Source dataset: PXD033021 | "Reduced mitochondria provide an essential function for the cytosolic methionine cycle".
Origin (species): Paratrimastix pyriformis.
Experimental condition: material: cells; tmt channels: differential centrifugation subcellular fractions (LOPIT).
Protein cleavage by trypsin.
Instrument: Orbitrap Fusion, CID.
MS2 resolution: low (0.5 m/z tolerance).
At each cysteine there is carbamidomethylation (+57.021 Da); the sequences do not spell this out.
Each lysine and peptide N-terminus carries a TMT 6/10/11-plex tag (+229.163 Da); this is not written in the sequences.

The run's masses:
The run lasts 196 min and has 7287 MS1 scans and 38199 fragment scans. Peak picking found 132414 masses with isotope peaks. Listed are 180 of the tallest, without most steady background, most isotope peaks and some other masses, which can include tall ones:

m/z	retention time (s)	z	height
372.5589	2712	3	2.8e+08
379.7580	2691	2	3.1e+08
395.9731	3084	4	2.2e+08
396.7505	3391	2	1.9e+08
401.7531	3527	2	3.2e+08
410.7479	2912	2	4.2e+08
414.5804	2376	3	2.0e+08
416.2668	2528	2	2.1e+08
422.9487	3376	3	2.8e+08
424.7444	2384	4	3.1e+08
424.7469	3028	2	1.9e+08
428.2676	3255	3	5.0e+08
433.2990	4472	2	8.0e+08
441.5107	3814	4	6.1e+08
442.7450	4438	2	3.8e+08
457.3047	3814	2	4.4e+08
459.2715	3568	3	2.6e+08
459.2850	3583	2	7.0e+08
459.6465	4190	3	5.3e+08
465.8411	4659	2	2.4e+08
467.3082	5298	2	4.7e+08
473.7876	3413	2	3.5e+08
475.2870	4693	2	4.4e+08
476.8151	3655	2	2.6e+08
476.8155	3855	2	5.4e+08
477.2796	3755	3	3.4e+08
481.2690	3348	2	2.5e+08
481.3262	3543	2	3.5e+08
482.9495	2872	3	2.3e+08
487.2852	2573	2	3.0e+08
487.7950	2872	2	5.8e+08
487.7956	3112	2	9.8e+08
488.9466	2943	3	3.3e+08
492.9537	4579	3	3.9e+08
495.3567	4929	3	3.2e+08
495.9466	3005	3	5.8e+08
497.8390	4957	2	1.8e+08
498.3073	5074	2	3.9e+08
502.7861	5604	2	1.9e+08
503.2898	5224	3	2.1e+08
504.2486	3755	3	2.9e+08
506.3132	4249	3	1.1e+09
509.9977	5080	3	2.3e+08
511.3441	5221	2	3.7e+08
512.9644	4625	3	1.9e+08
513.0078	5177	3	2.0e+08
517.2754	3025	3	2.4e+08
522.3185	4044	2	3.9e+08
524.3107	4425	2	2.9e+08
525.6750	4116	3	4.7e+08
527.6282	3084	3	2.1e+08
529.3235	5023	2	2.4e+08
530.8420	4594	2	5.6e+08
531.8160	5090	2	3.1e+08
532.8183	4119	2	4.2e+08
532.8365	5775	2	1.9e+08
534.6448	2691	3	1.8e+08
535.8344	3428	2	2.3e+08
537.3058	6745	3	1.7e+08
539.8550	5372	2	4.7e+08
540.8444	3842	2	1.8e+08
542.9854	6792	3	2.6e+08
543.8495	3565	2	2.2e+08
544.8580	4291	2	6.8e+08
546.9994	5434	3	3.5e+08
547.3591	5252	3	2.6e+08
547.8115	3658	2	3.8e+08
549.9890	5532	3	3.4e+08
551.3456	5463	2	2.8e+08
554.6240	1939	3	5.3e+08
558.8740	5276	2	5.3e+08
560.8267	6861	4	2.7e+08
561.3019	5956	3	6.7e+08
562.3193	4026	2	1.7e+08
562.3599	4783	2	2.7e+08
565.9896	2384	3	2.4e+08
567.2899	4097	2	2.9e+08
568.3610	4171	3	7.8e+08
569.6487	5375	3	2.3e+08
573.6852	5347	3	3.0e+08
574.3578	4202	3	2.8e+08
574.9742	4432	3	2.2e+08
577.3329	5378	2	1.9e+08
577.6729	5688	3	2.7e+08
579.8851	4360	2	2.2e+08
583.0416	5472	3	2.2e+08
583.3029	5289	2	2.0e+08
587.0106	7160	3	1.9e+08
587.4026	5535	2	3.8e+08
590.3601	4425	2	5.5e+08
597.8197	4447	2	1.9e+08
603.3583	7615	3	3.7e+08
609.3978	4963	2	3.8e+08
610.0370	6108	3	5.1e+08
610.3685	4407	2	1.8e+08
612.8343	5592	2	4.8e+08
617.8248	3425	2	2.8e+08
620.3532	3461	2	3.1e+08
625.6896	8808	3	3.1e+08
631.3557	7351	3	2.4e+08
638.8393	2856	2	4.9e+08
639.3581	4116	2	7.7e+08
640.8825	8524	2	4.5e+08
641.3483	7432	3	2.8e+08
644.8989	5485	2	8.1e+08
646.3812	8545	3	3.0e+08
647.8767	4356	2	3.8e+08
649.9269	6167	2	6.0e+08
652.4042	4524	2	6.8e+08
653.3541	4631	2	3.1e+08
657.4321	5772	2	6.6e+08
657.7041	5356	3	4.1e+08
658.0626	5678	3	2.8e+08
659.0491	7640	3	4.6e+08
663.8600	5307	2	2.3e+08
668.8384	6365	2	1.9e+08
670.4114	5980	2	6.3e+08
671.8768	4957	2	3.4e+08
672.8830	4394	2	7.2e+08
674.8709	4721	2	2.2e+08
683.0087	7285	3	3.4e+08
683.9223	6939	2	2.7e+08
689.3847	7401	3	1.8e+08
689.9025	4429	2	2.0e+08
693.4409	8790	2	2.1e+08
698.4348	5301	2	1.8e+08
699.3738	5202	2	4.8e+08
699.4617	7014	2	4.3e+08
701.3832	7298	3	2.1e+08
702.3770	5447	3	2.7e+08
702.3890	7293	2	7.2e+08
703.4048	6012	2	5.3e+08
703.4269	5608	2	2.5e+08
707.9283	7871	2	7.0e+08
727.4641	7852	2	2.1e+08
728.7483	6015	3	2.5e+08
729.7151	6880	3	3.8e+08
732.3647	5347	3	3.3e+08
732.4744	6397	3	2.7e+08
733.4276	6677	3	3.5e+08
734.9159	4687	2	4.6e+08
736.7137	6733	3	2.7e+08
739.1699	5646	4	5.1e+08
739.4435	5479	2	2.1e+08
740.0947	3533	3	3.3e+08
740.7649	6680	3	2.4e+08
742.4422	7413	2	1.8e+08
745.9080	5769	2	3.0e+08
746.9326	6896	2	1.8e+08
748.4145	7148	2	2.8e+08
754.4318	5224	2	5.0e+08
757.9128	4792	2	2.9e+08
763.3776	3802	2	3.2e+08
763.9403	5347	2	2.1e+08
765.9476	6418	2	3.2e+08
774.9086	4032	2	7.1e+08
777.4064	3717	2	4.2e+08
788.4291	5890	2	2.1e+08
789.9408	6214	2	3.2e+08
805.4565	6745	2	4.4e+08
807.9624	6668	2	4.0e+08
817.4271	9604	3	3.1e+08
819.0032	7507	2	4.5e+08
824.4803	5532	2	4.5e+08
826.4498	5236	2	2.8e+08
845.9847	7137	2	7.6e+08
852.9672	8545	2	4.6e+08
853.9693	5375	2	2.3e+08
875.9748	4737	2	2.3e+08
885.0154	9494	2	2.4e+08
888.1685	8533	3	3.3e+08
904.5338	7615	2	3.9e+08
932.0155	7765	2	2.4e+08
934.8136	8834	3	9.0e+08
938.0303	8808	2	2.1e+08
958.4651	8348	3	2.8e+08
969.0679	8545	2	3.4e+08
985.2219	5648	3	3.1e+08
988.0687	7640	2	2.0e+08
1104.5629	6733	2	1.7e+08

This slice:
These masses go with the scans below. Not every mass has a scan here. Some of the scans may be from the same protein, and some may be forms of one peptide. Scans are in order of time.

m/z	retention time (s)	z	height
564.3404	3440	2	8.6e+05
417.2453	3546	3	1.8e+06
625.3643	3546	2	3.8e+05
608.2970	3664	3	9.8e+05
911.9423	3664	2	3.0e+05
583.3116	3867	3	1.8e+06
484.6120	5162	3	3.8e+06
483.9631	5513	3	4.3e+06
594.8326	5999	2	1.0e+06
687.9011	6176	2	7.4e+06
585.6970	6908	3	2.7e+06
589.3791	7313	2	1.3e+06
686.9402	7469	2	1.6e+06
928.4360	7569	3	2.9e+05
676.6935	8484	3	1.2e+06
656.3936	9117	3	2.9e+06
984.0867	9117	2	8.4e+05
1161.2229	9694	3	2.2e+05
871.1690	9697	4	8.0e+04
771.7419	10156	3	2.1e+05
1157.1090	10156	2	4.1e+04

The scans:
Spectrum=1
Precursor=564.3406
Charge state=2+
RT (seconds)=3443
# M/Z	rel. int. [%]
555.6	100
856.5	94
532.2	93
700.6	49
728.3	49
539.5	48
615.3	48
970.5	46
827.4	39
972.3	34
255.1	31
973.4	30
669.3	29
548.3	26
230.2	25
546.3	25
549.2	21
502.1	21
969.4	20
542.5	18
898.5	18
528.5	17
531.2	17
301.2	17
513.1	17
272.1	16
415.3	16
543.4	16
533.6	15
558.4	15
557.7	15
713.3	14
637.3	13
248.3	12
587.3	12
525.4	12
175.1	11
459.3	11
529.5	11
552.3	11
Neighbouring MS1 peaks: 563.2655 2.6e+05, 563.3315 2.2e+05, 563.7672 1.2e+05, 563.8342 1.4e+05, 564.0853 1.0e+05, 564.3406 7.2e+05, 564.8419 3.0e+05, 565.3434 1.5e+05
Candidates, best first:
1. ANSIIQPR, almost certain, 99%
Ions assigned:
m/z 175.1: y1
m/z 272.1: y2
m/z 513.1: y4
m/z 713.3: y6
m/z 827.4: y7
m/z 301.2: b1
m/z 415.3: b2
m/z 502.1: b3
m/z 615.3: b4
m/z 728.3: b5
m/z 856.5: b6
m/z 587.3: a4
m/z 555.6: precursor-H2O²⁺

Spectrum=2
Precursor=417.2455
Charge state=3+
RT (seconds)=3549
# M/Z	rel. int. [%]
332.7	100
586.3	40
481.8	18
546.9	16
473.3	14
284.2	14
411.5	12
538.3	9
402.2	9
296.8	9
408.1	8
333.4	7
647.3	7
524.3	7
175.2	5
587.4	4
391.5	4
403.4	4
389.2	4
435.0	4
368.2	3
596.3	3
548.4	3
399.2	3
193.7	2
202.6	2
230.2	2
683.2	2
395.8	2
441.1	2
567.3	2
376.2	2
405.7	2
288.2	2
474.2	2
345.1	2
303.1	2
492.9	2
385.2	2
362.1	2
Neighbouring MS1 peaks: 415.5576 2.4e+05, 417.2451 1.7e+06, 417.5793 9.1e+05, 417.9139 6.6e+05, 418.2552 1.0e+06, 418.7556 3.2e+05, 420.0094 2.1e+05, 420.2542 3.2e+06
Candidates, best first:
1. RYDIANLR, almost certain, 99%
Ions assigned:
m/z 175.2: y1
m/z 288.2: y2
m/z 402.2: y3
m/z 473.3: y4
m/z 586.3: y5
m/z 193.7: b1²⁺
m/z 332.7: b3²⁺
m/z 389.2: b4²⁺
m/z 481.8: b6²⁺
m/z 538.3: b7²⁺
m/z 411.5: precursor-H2O³⁺
m/z 474.2: y4 M+1
m/z 587.4: y5 M+1

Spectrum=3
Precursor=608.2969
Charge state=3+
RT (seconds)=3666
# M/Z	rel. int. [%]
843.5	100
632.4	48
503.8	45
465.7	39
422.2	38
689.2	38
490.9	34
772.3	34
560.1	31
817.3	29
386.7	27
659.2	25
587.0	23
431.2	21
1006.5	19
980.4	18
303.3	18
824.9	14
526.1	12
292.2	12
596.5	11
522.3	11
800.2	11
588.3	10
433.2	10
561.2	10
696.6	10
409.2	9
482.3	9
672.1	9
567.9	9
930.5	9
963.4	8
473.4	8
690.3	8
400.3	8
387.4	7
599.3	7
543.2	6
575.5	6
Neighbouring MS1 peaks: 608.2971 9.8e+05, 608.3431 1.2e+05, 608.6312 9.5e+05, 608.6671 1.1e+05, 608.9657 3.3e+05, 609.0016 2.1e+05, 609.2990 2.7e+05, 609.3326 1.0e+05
Candidates, best first:
1. DQDALAYQEEQQR, almost certain, 99%
Ions assigned:
m/z 303.3: y2
m/z 431.2: y3
m/z 560.1: y4
m/z 689.2: y5
m/z 817.3: y6
m/z 409.2: y6²⁺
m/z 980.4: y7
m/z 490.9: y7²⁺
m/z 526.1: y8²⁺
m/z 473.4: b2
m/z 588.3: b3
m/z 659.2: b4
m/z 772.3: b5
m/z 843.5: b6
m/z 422.2: b6²⁺
m/z 1006.5: b7
m/z 503.8: b7²⁺
m/z 567.9: b8²⁺
m/z 632.4: b9²⁺
m/z 696.6: b10²⁺
m/z 824.9: b12²⁺
m/z 543.2: y4-NH3
m/z 672.1: y5-NH3
m/z 400.3: y6-H2O²⁺
m/z 963.4: y7-NH3
m/z 561.2: y4 M+1
m/z 690.3: y5 M+1

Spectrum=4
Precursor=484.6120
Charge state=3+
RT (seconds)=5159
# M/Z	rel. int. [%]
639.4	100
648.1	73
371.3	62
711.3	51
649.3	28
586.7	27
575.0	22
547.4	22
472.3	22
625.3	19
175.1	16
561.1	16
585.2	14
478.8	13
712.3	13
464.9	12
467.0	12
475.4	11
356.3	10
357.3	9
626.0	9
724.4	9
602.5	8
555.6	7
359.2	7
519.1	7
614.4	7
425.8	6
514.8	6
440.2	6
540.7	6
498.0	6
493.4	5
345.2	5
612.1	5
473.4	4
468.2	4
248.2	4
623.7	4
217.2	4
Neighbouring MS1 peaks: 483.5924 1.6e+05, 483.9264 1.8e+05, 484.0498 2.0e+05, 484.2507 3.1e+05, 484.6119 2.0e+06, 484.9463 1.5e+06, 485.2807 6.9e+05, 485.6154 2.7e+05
Candidates, best first:
1. ELLRPFYER, almost certain, 99%
Ions assigned:
m/z 175.1: y1
m/z 711.3: y5
m/z 356.3: y5²⁺
m/z 547.4: y8²⁺
m/z 359.2: b1
m/z 472.3: b2
m/z 585.2: b3
m/z 371.3: b4²⁺
m/z 493.4: b6²⁺
m/z 575.0: b7²⁺
m/z 639.4: b8²⁺
m/z 724.4: b4-NH3
m/z 478.8: precursor-H2O³⁺
m/z 473.4: b2 M+1
m/z 712.3: y5 M+1

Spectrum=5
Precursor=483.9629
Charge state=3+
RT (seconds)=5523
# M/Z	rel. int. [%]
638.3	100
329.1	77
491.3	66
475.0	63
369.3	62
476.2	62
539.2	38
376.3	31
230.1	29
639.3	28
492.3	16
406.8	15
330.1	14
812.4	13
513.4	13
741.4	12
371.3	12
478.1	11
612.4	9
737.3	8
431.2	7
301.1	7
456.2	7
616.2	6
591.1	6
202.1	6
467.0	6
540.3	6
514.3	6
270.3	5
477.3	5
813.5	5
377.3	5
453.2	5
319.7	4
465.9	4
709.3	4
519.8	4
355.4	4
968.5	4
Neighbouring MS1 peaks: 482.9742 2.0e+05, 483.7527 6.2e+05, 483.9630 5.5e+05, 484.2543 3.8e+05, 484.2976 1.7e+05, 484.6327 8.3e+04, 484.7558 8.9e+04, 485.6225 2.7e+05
Candidates, best first:
1. IGIVEAVGIGHR, almost certain, 99%
Ions assigned:
m/z 369.3: y3
m/z 539.2: y5
m/z 270.3: y5²⁺
m/z 319.7: y6²⁺
m/z 709.3: y7
m/z 355.4: y7²⁺
m/z 513.4: b3
m/z 612.4: b4
m/z 741.4: b5
m/z 371.3: b5²⁺
m/z 812.4: b6
m/z 406.8: b6²⁺
m/z 456.2: b7²⁺
m/z 968.5: b8
m/z 638.3: y6 or b11²⁺
m/z 478.1: precursor-H2O³⁺
m/z 514.3: b3 M+1
m/z 540.3: y5 M+1
m/z 813.5: b6 M+1

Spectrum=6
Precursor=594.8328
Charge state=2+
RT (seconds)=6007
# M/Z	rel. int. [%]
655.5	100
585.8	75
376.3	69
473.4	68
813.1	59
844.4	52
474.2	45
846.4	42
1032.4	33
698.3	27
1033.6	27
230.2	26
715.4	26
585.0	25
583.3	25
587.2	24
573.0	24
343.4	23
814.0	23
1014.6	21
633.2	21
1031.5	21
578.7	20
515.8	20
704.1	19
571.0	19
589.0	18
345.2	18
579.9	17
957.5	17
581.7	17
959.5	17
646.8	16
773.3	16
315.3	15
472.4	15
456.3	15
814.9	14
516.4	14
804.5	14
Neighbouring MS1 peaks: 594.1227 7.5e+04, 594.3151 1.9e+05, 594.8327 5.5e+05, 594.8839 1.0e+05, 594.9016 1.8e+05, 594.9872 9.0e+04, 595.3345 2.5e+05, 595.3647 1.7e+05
Candidates, best first:
1. DEIWALGR, almost certain, 99%
Ions assigned:
m/z 715.4: y6
m/z 844.4: y7
m/z 587.2: b3
m/z 773.3: b4
m/z 957.5: b6
m/z 1014.6: b7
m/z 698.3: y6-NH3
m/z 345.2: y3 or b1
m/z 585.8: precursor-H2O²⁺

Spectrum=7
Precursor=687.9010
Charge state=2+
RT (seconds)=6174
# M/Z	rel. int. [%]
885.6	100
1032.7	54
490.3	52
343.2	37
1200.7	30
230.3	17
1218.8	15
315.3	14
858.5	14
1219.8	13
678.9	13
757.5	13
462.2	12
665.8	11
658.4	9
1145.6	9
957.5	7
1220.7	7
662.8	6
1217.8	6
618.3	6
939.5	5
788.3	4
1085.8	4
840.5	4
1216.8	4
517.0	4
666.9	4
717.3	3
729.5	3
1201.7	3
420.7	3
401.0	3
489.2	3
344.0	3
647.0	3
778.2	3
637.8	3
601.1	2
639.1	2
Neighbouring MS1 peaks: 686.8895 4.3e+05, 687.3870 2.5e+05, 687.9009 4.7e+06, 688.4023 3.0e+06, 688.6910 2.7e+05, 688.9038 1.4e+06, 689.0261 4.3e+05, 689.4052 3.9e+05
Candidates, best first:
1. LFPAVTVQDR, almost certain, 99%
Ions assigned:
m/z 618.3: y5
m/z 717.3: y6
m/z 788.3: y7
m/z 885.6: y8
m/z 1032.7: y9
m/z 517.0: y9²⁺
m/z 343.2: b1
m/z 490.3: b2
m/z 658.4: b4
m/z 757.5: b5
m/z 858.5: b6
m/z 957.5: b7
m/z 1085.8: b8
m/z 1200.7: b9
m/z 840.5: b6-H2O
m/z 939.5: b7-H2O
m/z 315.3: a1
m/z 462.2: a2
m/z 729.5: a5
m/z 678.9: precursor-H2O²⁺
m/z 1201.7: b9 M+1

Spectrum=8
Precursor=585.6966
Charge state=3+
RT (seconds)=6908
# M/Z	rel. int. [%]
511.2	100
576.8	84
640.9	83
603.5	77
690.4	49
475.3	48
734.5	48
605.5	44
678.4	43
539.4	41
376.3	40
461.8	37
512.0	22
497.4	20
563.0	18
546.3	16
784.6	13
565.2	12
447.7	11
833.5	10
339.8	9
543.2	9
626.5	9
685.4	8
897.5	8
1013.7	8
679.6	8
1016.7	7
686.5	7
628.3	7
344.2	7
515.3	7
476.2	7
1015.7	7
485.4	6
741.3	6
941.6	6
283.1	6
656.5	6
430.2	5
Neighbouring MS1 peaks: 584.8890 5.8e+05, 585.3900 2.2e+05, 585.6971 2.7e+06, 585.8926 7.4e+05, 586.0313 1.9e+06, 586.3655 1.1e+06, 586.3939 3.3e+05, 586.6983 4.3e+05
Candidates, best first:
1. VVHLPFVMGAVK, almost certain, 99%
Ions assigned:
m/z 376.3: y1
m/z 475.3: y2
m/z 546.3: y3
m/z 603.5: y4
m/z 734.5: y5
m/z 833.5: y6
m/z 539.4: y8²⁺
m/z 565.2: b3
m/z 283.1: b3²⁺
m/z 678.4: b4
m/z 339.8: b4²⁺
m/z 461.8: b6²⁺
m/z 511.2: b7²⁺
m/z 576.8: b8²⁺
m/z 605.5: b9²⁺
m/z 640.9: b10²⁺
m/z 690.4: b11²⁺
m/z 476.2: y2 M+1
m/z 679.6: b4 M+1

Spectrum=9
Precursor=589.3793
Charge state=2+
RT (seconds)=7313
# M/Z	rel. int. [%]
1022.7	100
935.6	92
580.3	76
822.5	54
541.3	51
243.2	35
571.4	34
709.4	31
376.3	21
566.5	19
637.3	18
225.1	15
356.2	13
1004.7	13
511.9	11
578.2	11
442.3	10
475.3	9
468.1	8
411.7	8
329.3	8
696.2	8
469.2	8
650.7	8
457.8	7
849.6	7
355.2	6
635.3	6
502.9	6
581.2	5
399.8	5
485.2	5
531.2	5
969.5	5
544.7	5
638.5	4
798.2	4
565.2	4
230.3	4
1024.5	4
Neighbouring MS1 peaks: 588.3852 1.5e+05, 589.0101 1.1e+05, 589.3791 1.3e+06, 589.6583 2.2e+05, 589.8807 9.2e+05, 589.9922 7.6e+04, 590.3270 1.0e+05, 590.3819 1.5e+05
Candidates, best first:
1. VLVPALLSH, almost certain, 99%
Ions assigned:
m/z 243.2: y2
m/z 356.2: y3
m/z 637.3: y6
m/z 849.6: y8
m/z 329.3: b1
m/z 442.3: b2
m/z 541.3: b3
m/z 709.4: b5
m/z 822.5: b6
m/z 935.6: b7
m/z 1022.7: b8
m/z 225.1: y2-H2O
m/z 1004.7: b8-H2O
m/z 580.3: precursor-H2O²⁺

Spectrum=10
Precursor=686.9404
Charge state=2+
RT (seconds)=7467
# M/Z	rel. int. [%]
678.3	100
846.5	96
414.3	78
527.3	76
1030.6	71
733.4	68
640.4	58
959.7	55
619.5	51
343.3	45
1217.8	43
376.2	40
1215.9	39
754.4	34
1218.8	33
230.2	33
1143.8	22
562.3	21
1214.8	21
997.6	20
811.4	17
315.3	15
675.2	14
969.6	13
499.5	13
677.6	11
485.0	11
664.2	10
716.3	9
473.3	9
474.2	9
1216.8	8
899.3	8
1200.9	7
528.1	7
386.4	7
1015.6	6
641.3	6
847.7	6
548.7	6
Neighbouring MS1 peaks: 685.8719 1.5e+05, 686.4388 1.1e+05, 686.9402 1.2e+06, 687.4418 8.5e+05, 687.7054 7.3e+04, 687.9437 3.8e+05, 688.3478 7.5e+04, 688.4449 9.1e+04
Candidates, best first:
1. LAILNGWK, almost certain, 99%
Ions assigned:
m/z 376.2: y1
m/z 562.3: y2
m/z 619.5: y3
m/z 733.4: y4
m/z 846.5: y5
m/z 959.7: y6
m/z 1030.6: y7
m/z 343.3: b1
m/z 414.3: b2
m/z 527.3: b3
m/z 640.4: b4
m/z 754.4: b5
m/z 811.4: b6
m/z 997.6: b7
m/z 716.3: y4-NH3
m/z 315.3: a1
m/z 386.4: a2
m/z 499.5: a3
m/z 969.6: a7
m/z 678.3: precursor-H2O²⁺
m/z 641.3: b4 M+1

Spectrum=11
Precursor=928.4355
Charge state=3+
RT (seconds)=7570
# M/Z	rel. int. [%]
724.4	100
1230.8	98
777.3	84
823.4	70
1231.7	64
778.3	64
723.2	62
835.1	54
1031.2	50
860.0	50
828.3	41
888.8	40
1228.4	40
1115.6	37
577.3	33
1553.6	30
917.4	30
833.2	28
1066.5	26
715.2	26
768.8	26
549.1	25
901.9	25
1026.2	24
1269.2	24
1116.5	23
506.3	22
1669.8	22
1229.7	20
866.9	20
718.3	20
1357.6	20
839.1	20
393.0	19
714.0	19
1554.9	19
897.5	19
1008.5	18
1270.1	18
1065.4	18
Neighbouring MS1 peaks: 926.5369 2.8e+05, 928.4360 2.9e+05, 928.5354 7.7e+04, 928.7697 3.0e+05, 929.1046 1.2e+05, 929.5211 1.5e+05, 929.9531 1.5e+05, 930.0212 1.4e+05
Candidates, best first:
1. LADEGISSLDPVEYNDIDCSDAR, highly likely, 90%
Ions assigned:
m/z 723.2: y6
m/z 1065.4: y9
m/z 1228.4: y10
m/z 1357.6: y11
m/z 1553.6: y13
m/z 777.3: y13²⁺
m/z 835.1: y14²⁺
m/z 715.2: b5
m/z 828.3: b6
m/z 1115.6: b9
m/z 1230.8: b10
m/z 714.0: b12²⁺
m/z 860.0: b14²⁺
m/z 917.4: b15²⁺
m/z 1031.2: b17²⁺
m/z 1026.2: y18-H2O²⁺
m/z 897.5: b7-H2O
m/z 1116.5: b9 M+1
m/z 1231.7: b10 M+1

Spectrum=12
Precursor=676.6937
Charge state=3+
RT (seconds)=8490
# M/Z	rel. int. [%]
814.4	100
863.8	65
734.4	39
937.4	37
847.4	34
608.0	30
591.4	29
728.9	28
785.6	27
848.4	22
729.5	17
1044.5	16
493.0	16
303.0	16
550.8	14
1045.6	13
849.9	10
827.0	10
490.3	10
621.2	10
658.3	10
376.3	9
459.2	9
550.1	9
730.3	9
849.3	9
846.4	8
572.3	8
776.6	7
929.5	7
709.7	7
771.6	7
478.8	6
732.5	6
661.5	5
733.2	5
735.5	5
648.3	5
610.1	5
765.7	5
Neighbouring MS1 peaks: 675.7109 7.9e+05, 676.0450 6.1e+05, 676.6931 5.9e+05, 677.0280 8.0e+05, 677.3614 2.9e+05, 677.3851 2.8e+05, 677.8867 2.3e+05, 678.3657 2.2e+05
Candidates, best first:
1. DYLLLHDDELLGVFH, almost certain, 99%
Ions assigned:
m/z 303.0: y2
m/z 459.2: y4
m/z 572.3: y5
m/z 814.4: y7
m/z 929.5: y8
m/z 1044.5: y9
m/z 591.4: y10²⁺
m/z 648.3: y11²⁺
m/z 621.2: b3
m/z 734.4: b4
m/z 847.4: b5
m/z 493.0: b6²⁺
m/z 550.1: b7²⁺
m/z 608.0: b8²⁺
m/z 728.9: b10²⁺
m/z 785.6: b11²⁺
m/z 863.8: b13²⁺
m/z 937.4: b14²⁺
m/z 776.6: b11-H2O²⁺
m/z 735.5: b4 M+1
m/z 848.4: b5 M+1
m/z 1045.6: y9 M+1

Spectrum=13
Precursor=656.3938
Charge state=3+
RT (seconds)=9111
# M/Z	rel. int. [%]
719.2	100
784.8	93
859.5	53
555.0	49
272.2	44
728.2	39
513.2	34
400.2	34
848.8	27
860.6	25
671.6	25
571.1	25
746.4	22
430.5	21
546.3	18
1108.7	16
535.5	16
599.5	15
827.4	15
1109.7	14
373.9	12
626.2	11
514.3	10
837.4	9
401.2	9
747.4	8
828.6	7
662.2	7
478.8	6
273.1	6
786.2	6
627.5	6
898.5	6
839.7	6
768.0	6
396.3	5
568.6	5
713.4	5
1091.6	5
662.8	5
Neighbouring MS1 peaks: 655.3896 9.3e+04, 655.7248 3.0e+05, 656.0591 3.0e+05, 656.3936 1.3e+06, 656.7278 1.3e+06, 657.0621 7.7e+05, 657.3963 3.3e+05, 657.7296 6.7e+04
Relative to scan 1, the neutral mass is about 839.49 Da heavier. Recurring here: scan 1's y2, y4, y6 and y7.
Candidates, best first:
1. LAANFLPLANSIIQPR, almost certain, 99%
Ions assigned:
m/z 272.2: y2
m/z 400.2: y3
m/z 513.2: y4
m/z 626.2: y5
m/z 713.4: y6
m/z 827.4: y7
m/z 898.5: y8
m/z 1108.7: y10
m/z 555.0: y10²⁺
m/z 599.5: b4
m/z 746.4: b5
m/z 373.9: b5²⁺
m/z 859.5: b6
m/z 430.5: b6²⁺
m/z 478.8: b7²⁺
m/z 535.5: b8²⁺
m/z 571.1: b9²⁺
m/z 671.6: b11²⁺
m/z 728.2: b12²⁺
m/z 784.8: b13²⁺
m/z 848.8: b14²⁺
m/z 1091.6: y10-NH3
m/z 396.3: b2-H2O
m/z 719.2: b12-H2O²⁺
m/z 839.7: b14-H2O²⁺
m/z 401.2: y3 M+1
m/z 514.3: y4 M+1
m/z 747.4: b5 M+1
m/z 828.6: y7 M+1
m/z 860.6: b6 M+1
m/z 1109.7: y10 M+1

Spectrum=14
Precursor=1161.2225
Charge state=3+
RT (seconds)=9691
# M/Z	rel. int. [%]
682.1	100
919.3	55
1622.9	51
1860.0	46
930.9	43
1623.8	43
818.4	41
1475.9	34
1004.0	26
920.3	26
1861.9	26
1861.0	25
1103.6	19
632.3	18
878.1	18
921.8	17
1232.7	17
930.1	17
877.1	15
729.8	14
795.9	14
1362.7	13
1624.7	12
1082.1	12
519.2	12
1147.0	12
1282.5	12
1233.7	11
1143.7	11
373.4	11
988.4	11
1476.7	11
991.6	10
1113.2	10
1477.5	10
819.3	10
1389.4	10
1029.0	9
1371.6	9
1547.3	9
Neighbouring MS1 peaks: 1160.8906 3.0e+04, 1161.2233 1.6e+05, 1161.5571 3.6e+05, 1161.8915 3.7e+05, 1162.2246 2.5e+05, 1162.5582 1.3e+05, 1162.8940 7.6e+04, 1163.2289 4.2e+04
Candidates, best first:
1. CEIGETPFQALFPGDATWELLNQYCHR, highly likely, 90%
Ions assigned:
m/z 877.1: y6
m/z 1103.6: y8
m/z 1232.7: y9
m/z 795.9: y12²⁺
m/z 1860.0: y15
m/z 930.9: y15²⁺
m/z 1004.0: y16²⁺
m/z 1282.5: y21²⁺
m/z 519.2: b2
m/z 632.3: b3
m/z 818.4: b5
m/z 919.3: b6
m/z 1362.7: b10
m/z 682.1: b10²⁺
m/z 1475.9: b11
m/z 1622.9: b12
m/z 819.3: b5 M+1
m/z 920.3: b6 M+1
m/z 1623.8: b12 M+1
m/z 1861.0: y15 M+1

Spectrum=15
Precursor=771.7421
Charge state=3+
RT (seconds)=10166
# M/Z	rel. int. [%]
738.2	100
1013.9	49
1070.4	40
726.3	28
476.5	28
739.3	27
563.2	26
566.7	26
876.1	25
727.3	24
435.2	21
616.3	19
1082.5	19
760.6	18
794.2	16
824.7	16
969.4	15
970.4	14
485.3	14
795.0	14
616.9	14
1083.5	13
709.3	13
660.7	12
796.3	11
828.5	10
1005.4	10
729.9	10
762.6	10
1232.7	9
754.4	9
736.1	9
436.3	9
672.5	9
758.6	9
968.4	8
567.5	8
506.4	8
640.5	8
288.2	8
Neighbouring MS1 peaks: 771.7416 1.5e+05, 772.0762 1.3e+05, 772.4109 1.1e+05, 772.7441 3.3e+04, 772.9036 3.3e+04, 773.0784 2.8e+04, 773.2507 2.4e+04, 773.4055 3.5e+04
Candidates, best first:
1. NPQAVTEYVNEIYQFLR, almost certain, 99%
Ions assigned:
m/z 288.2: y2
m/z 435.2: y3
m/z 563.2: y4
m/z 726.3: y5
m/z 968.4: y7
m/z 1082.5: y8
m/z 969.4: b7
m/z 566.7: b8²⁺
m/z 616.3: b9²⁺
m/z 738.2: b11²⁺
m/z 794.2: b12²⁺
m/z 876.1: b13²⁺
m/z 1013.9: b15²⁺
m/z 1070.4: b16²⁺
m/z 709.3: y5-NH3
m/z 828.5: y13-H2O²⁺
m/z 1083.5: y8 M+1

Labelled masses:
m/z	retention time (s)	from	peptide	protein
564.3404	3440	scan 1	ANSIIQPR	Uncharacterized protein (A0ABQ8UJJ0)
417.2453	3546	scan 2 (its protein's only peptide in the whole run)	RYDIANLR	Cholinephosphotransferase 1 (A0ABQ8UAQ1) (rests on one peptide)
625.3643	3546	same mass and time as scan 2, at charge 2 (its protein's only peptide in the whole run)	RYDIANLR	Cholinephosphotransferase 1 (A0ABQ8UAQ1) (rests on one peptide)
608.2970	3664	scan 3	DQDALAYQEEQQR	G2/mitotic-specific cyclin-B (A0ABQ8UVI8)
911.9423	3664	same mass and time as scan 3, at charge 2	DQDALAYQEEQQR	G2/mitotic-specific cyclin-B (A0ABQ8UVI8)
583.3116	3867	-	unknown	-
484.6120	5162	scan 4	ELLRPFYER	Uncharacterized protein (A0ABQ8UJJ0)
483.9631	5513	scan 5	IGIVEAVGIGHR	Chaperonin 10 (A0ABQ8USF9)
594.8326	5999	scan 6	DEIWALGR	RWD domain-containing protein (A0ABQ8UAU0)
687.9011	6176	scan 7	LFPAVTVQDR	RWD domain-containing protein (A0ABQ8UAU0)
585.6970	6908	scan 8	VVHLPFVMGAVK	RWD domain-containing protein (A0ABQ8UAU0)
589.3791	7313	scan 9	VLVPALLSH	Uncharacterized protein (A0ABQ8UJJ0)
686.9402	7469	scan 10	LAILNGWK	Uncharacterized protein (A0ABQ8UJJ0)
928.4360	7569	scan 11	LADEGISSLDPVEYNDIDCSDAR	G2/mitotic-specific cyclin-B (A0ABQ8UVI8)
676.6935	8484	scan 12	DYLLLHDDELLGVFH	Chaperonin 10 (A0ABQ8USF9)
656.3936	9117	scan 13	LAANFLPLANSIIQPR	Uncharacterized protein (A0ABQ8UJJ0)
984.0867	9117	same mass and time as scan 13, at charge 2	LAANFLPLANSIIQPR	Uncharacterized protein (A0ABQ8UJJ0)
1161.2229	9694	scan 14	CEIGETPFQALFPGDATWELLNQYCHR	Uncharacterized protein (A0ABQ8UJJ0)
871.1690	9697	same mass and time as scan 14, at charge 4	CEIGETPFQALFPGDATWELLNQYCHR	Uncharacterized protein (A0ABQ8UJJ0)
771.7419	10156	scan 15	NPQAVTEYVNEIYQFLR	G2/mitotic-specific cyclin-B (A0ABQ8UVI8)
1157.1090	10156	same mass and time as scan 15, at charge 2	NPQAVTEYVNEIYQFLR	G2/mitotic-specific cyclin-B (A0ABQ8UVI8)

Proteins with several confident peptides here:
- Scans 1, 4, 9, 10, 13 and 14: 6 peptides of Uncharacterized protein (PAPYR_4690, A0ABQ8UJJ0). These scans cover residues 165-191, 340-364, 593-601 and 623-630 of its 694 residues.
- Scans 3, 11 and 15: 3 peptides of G2/mitotic-specific cyclin-B (PAPYR_103, A0ABQ8UVI8). These scans cover residues 159-198 and 477-489 of its 663 residues.
- Scans 5 and 12: 2 peptides of Chaperonin 10 (PAPYR_1229, A0ABQ8USF9). These scans cover residues 38-49 and 82-96 of its 96 residues.
- Scans 6, 7 and 8: 3 peptides of RWD domain-containing protein (PAPYR_9082, A0ABQ8UAU0). These scans cover residues 7-36 of its 148 residues.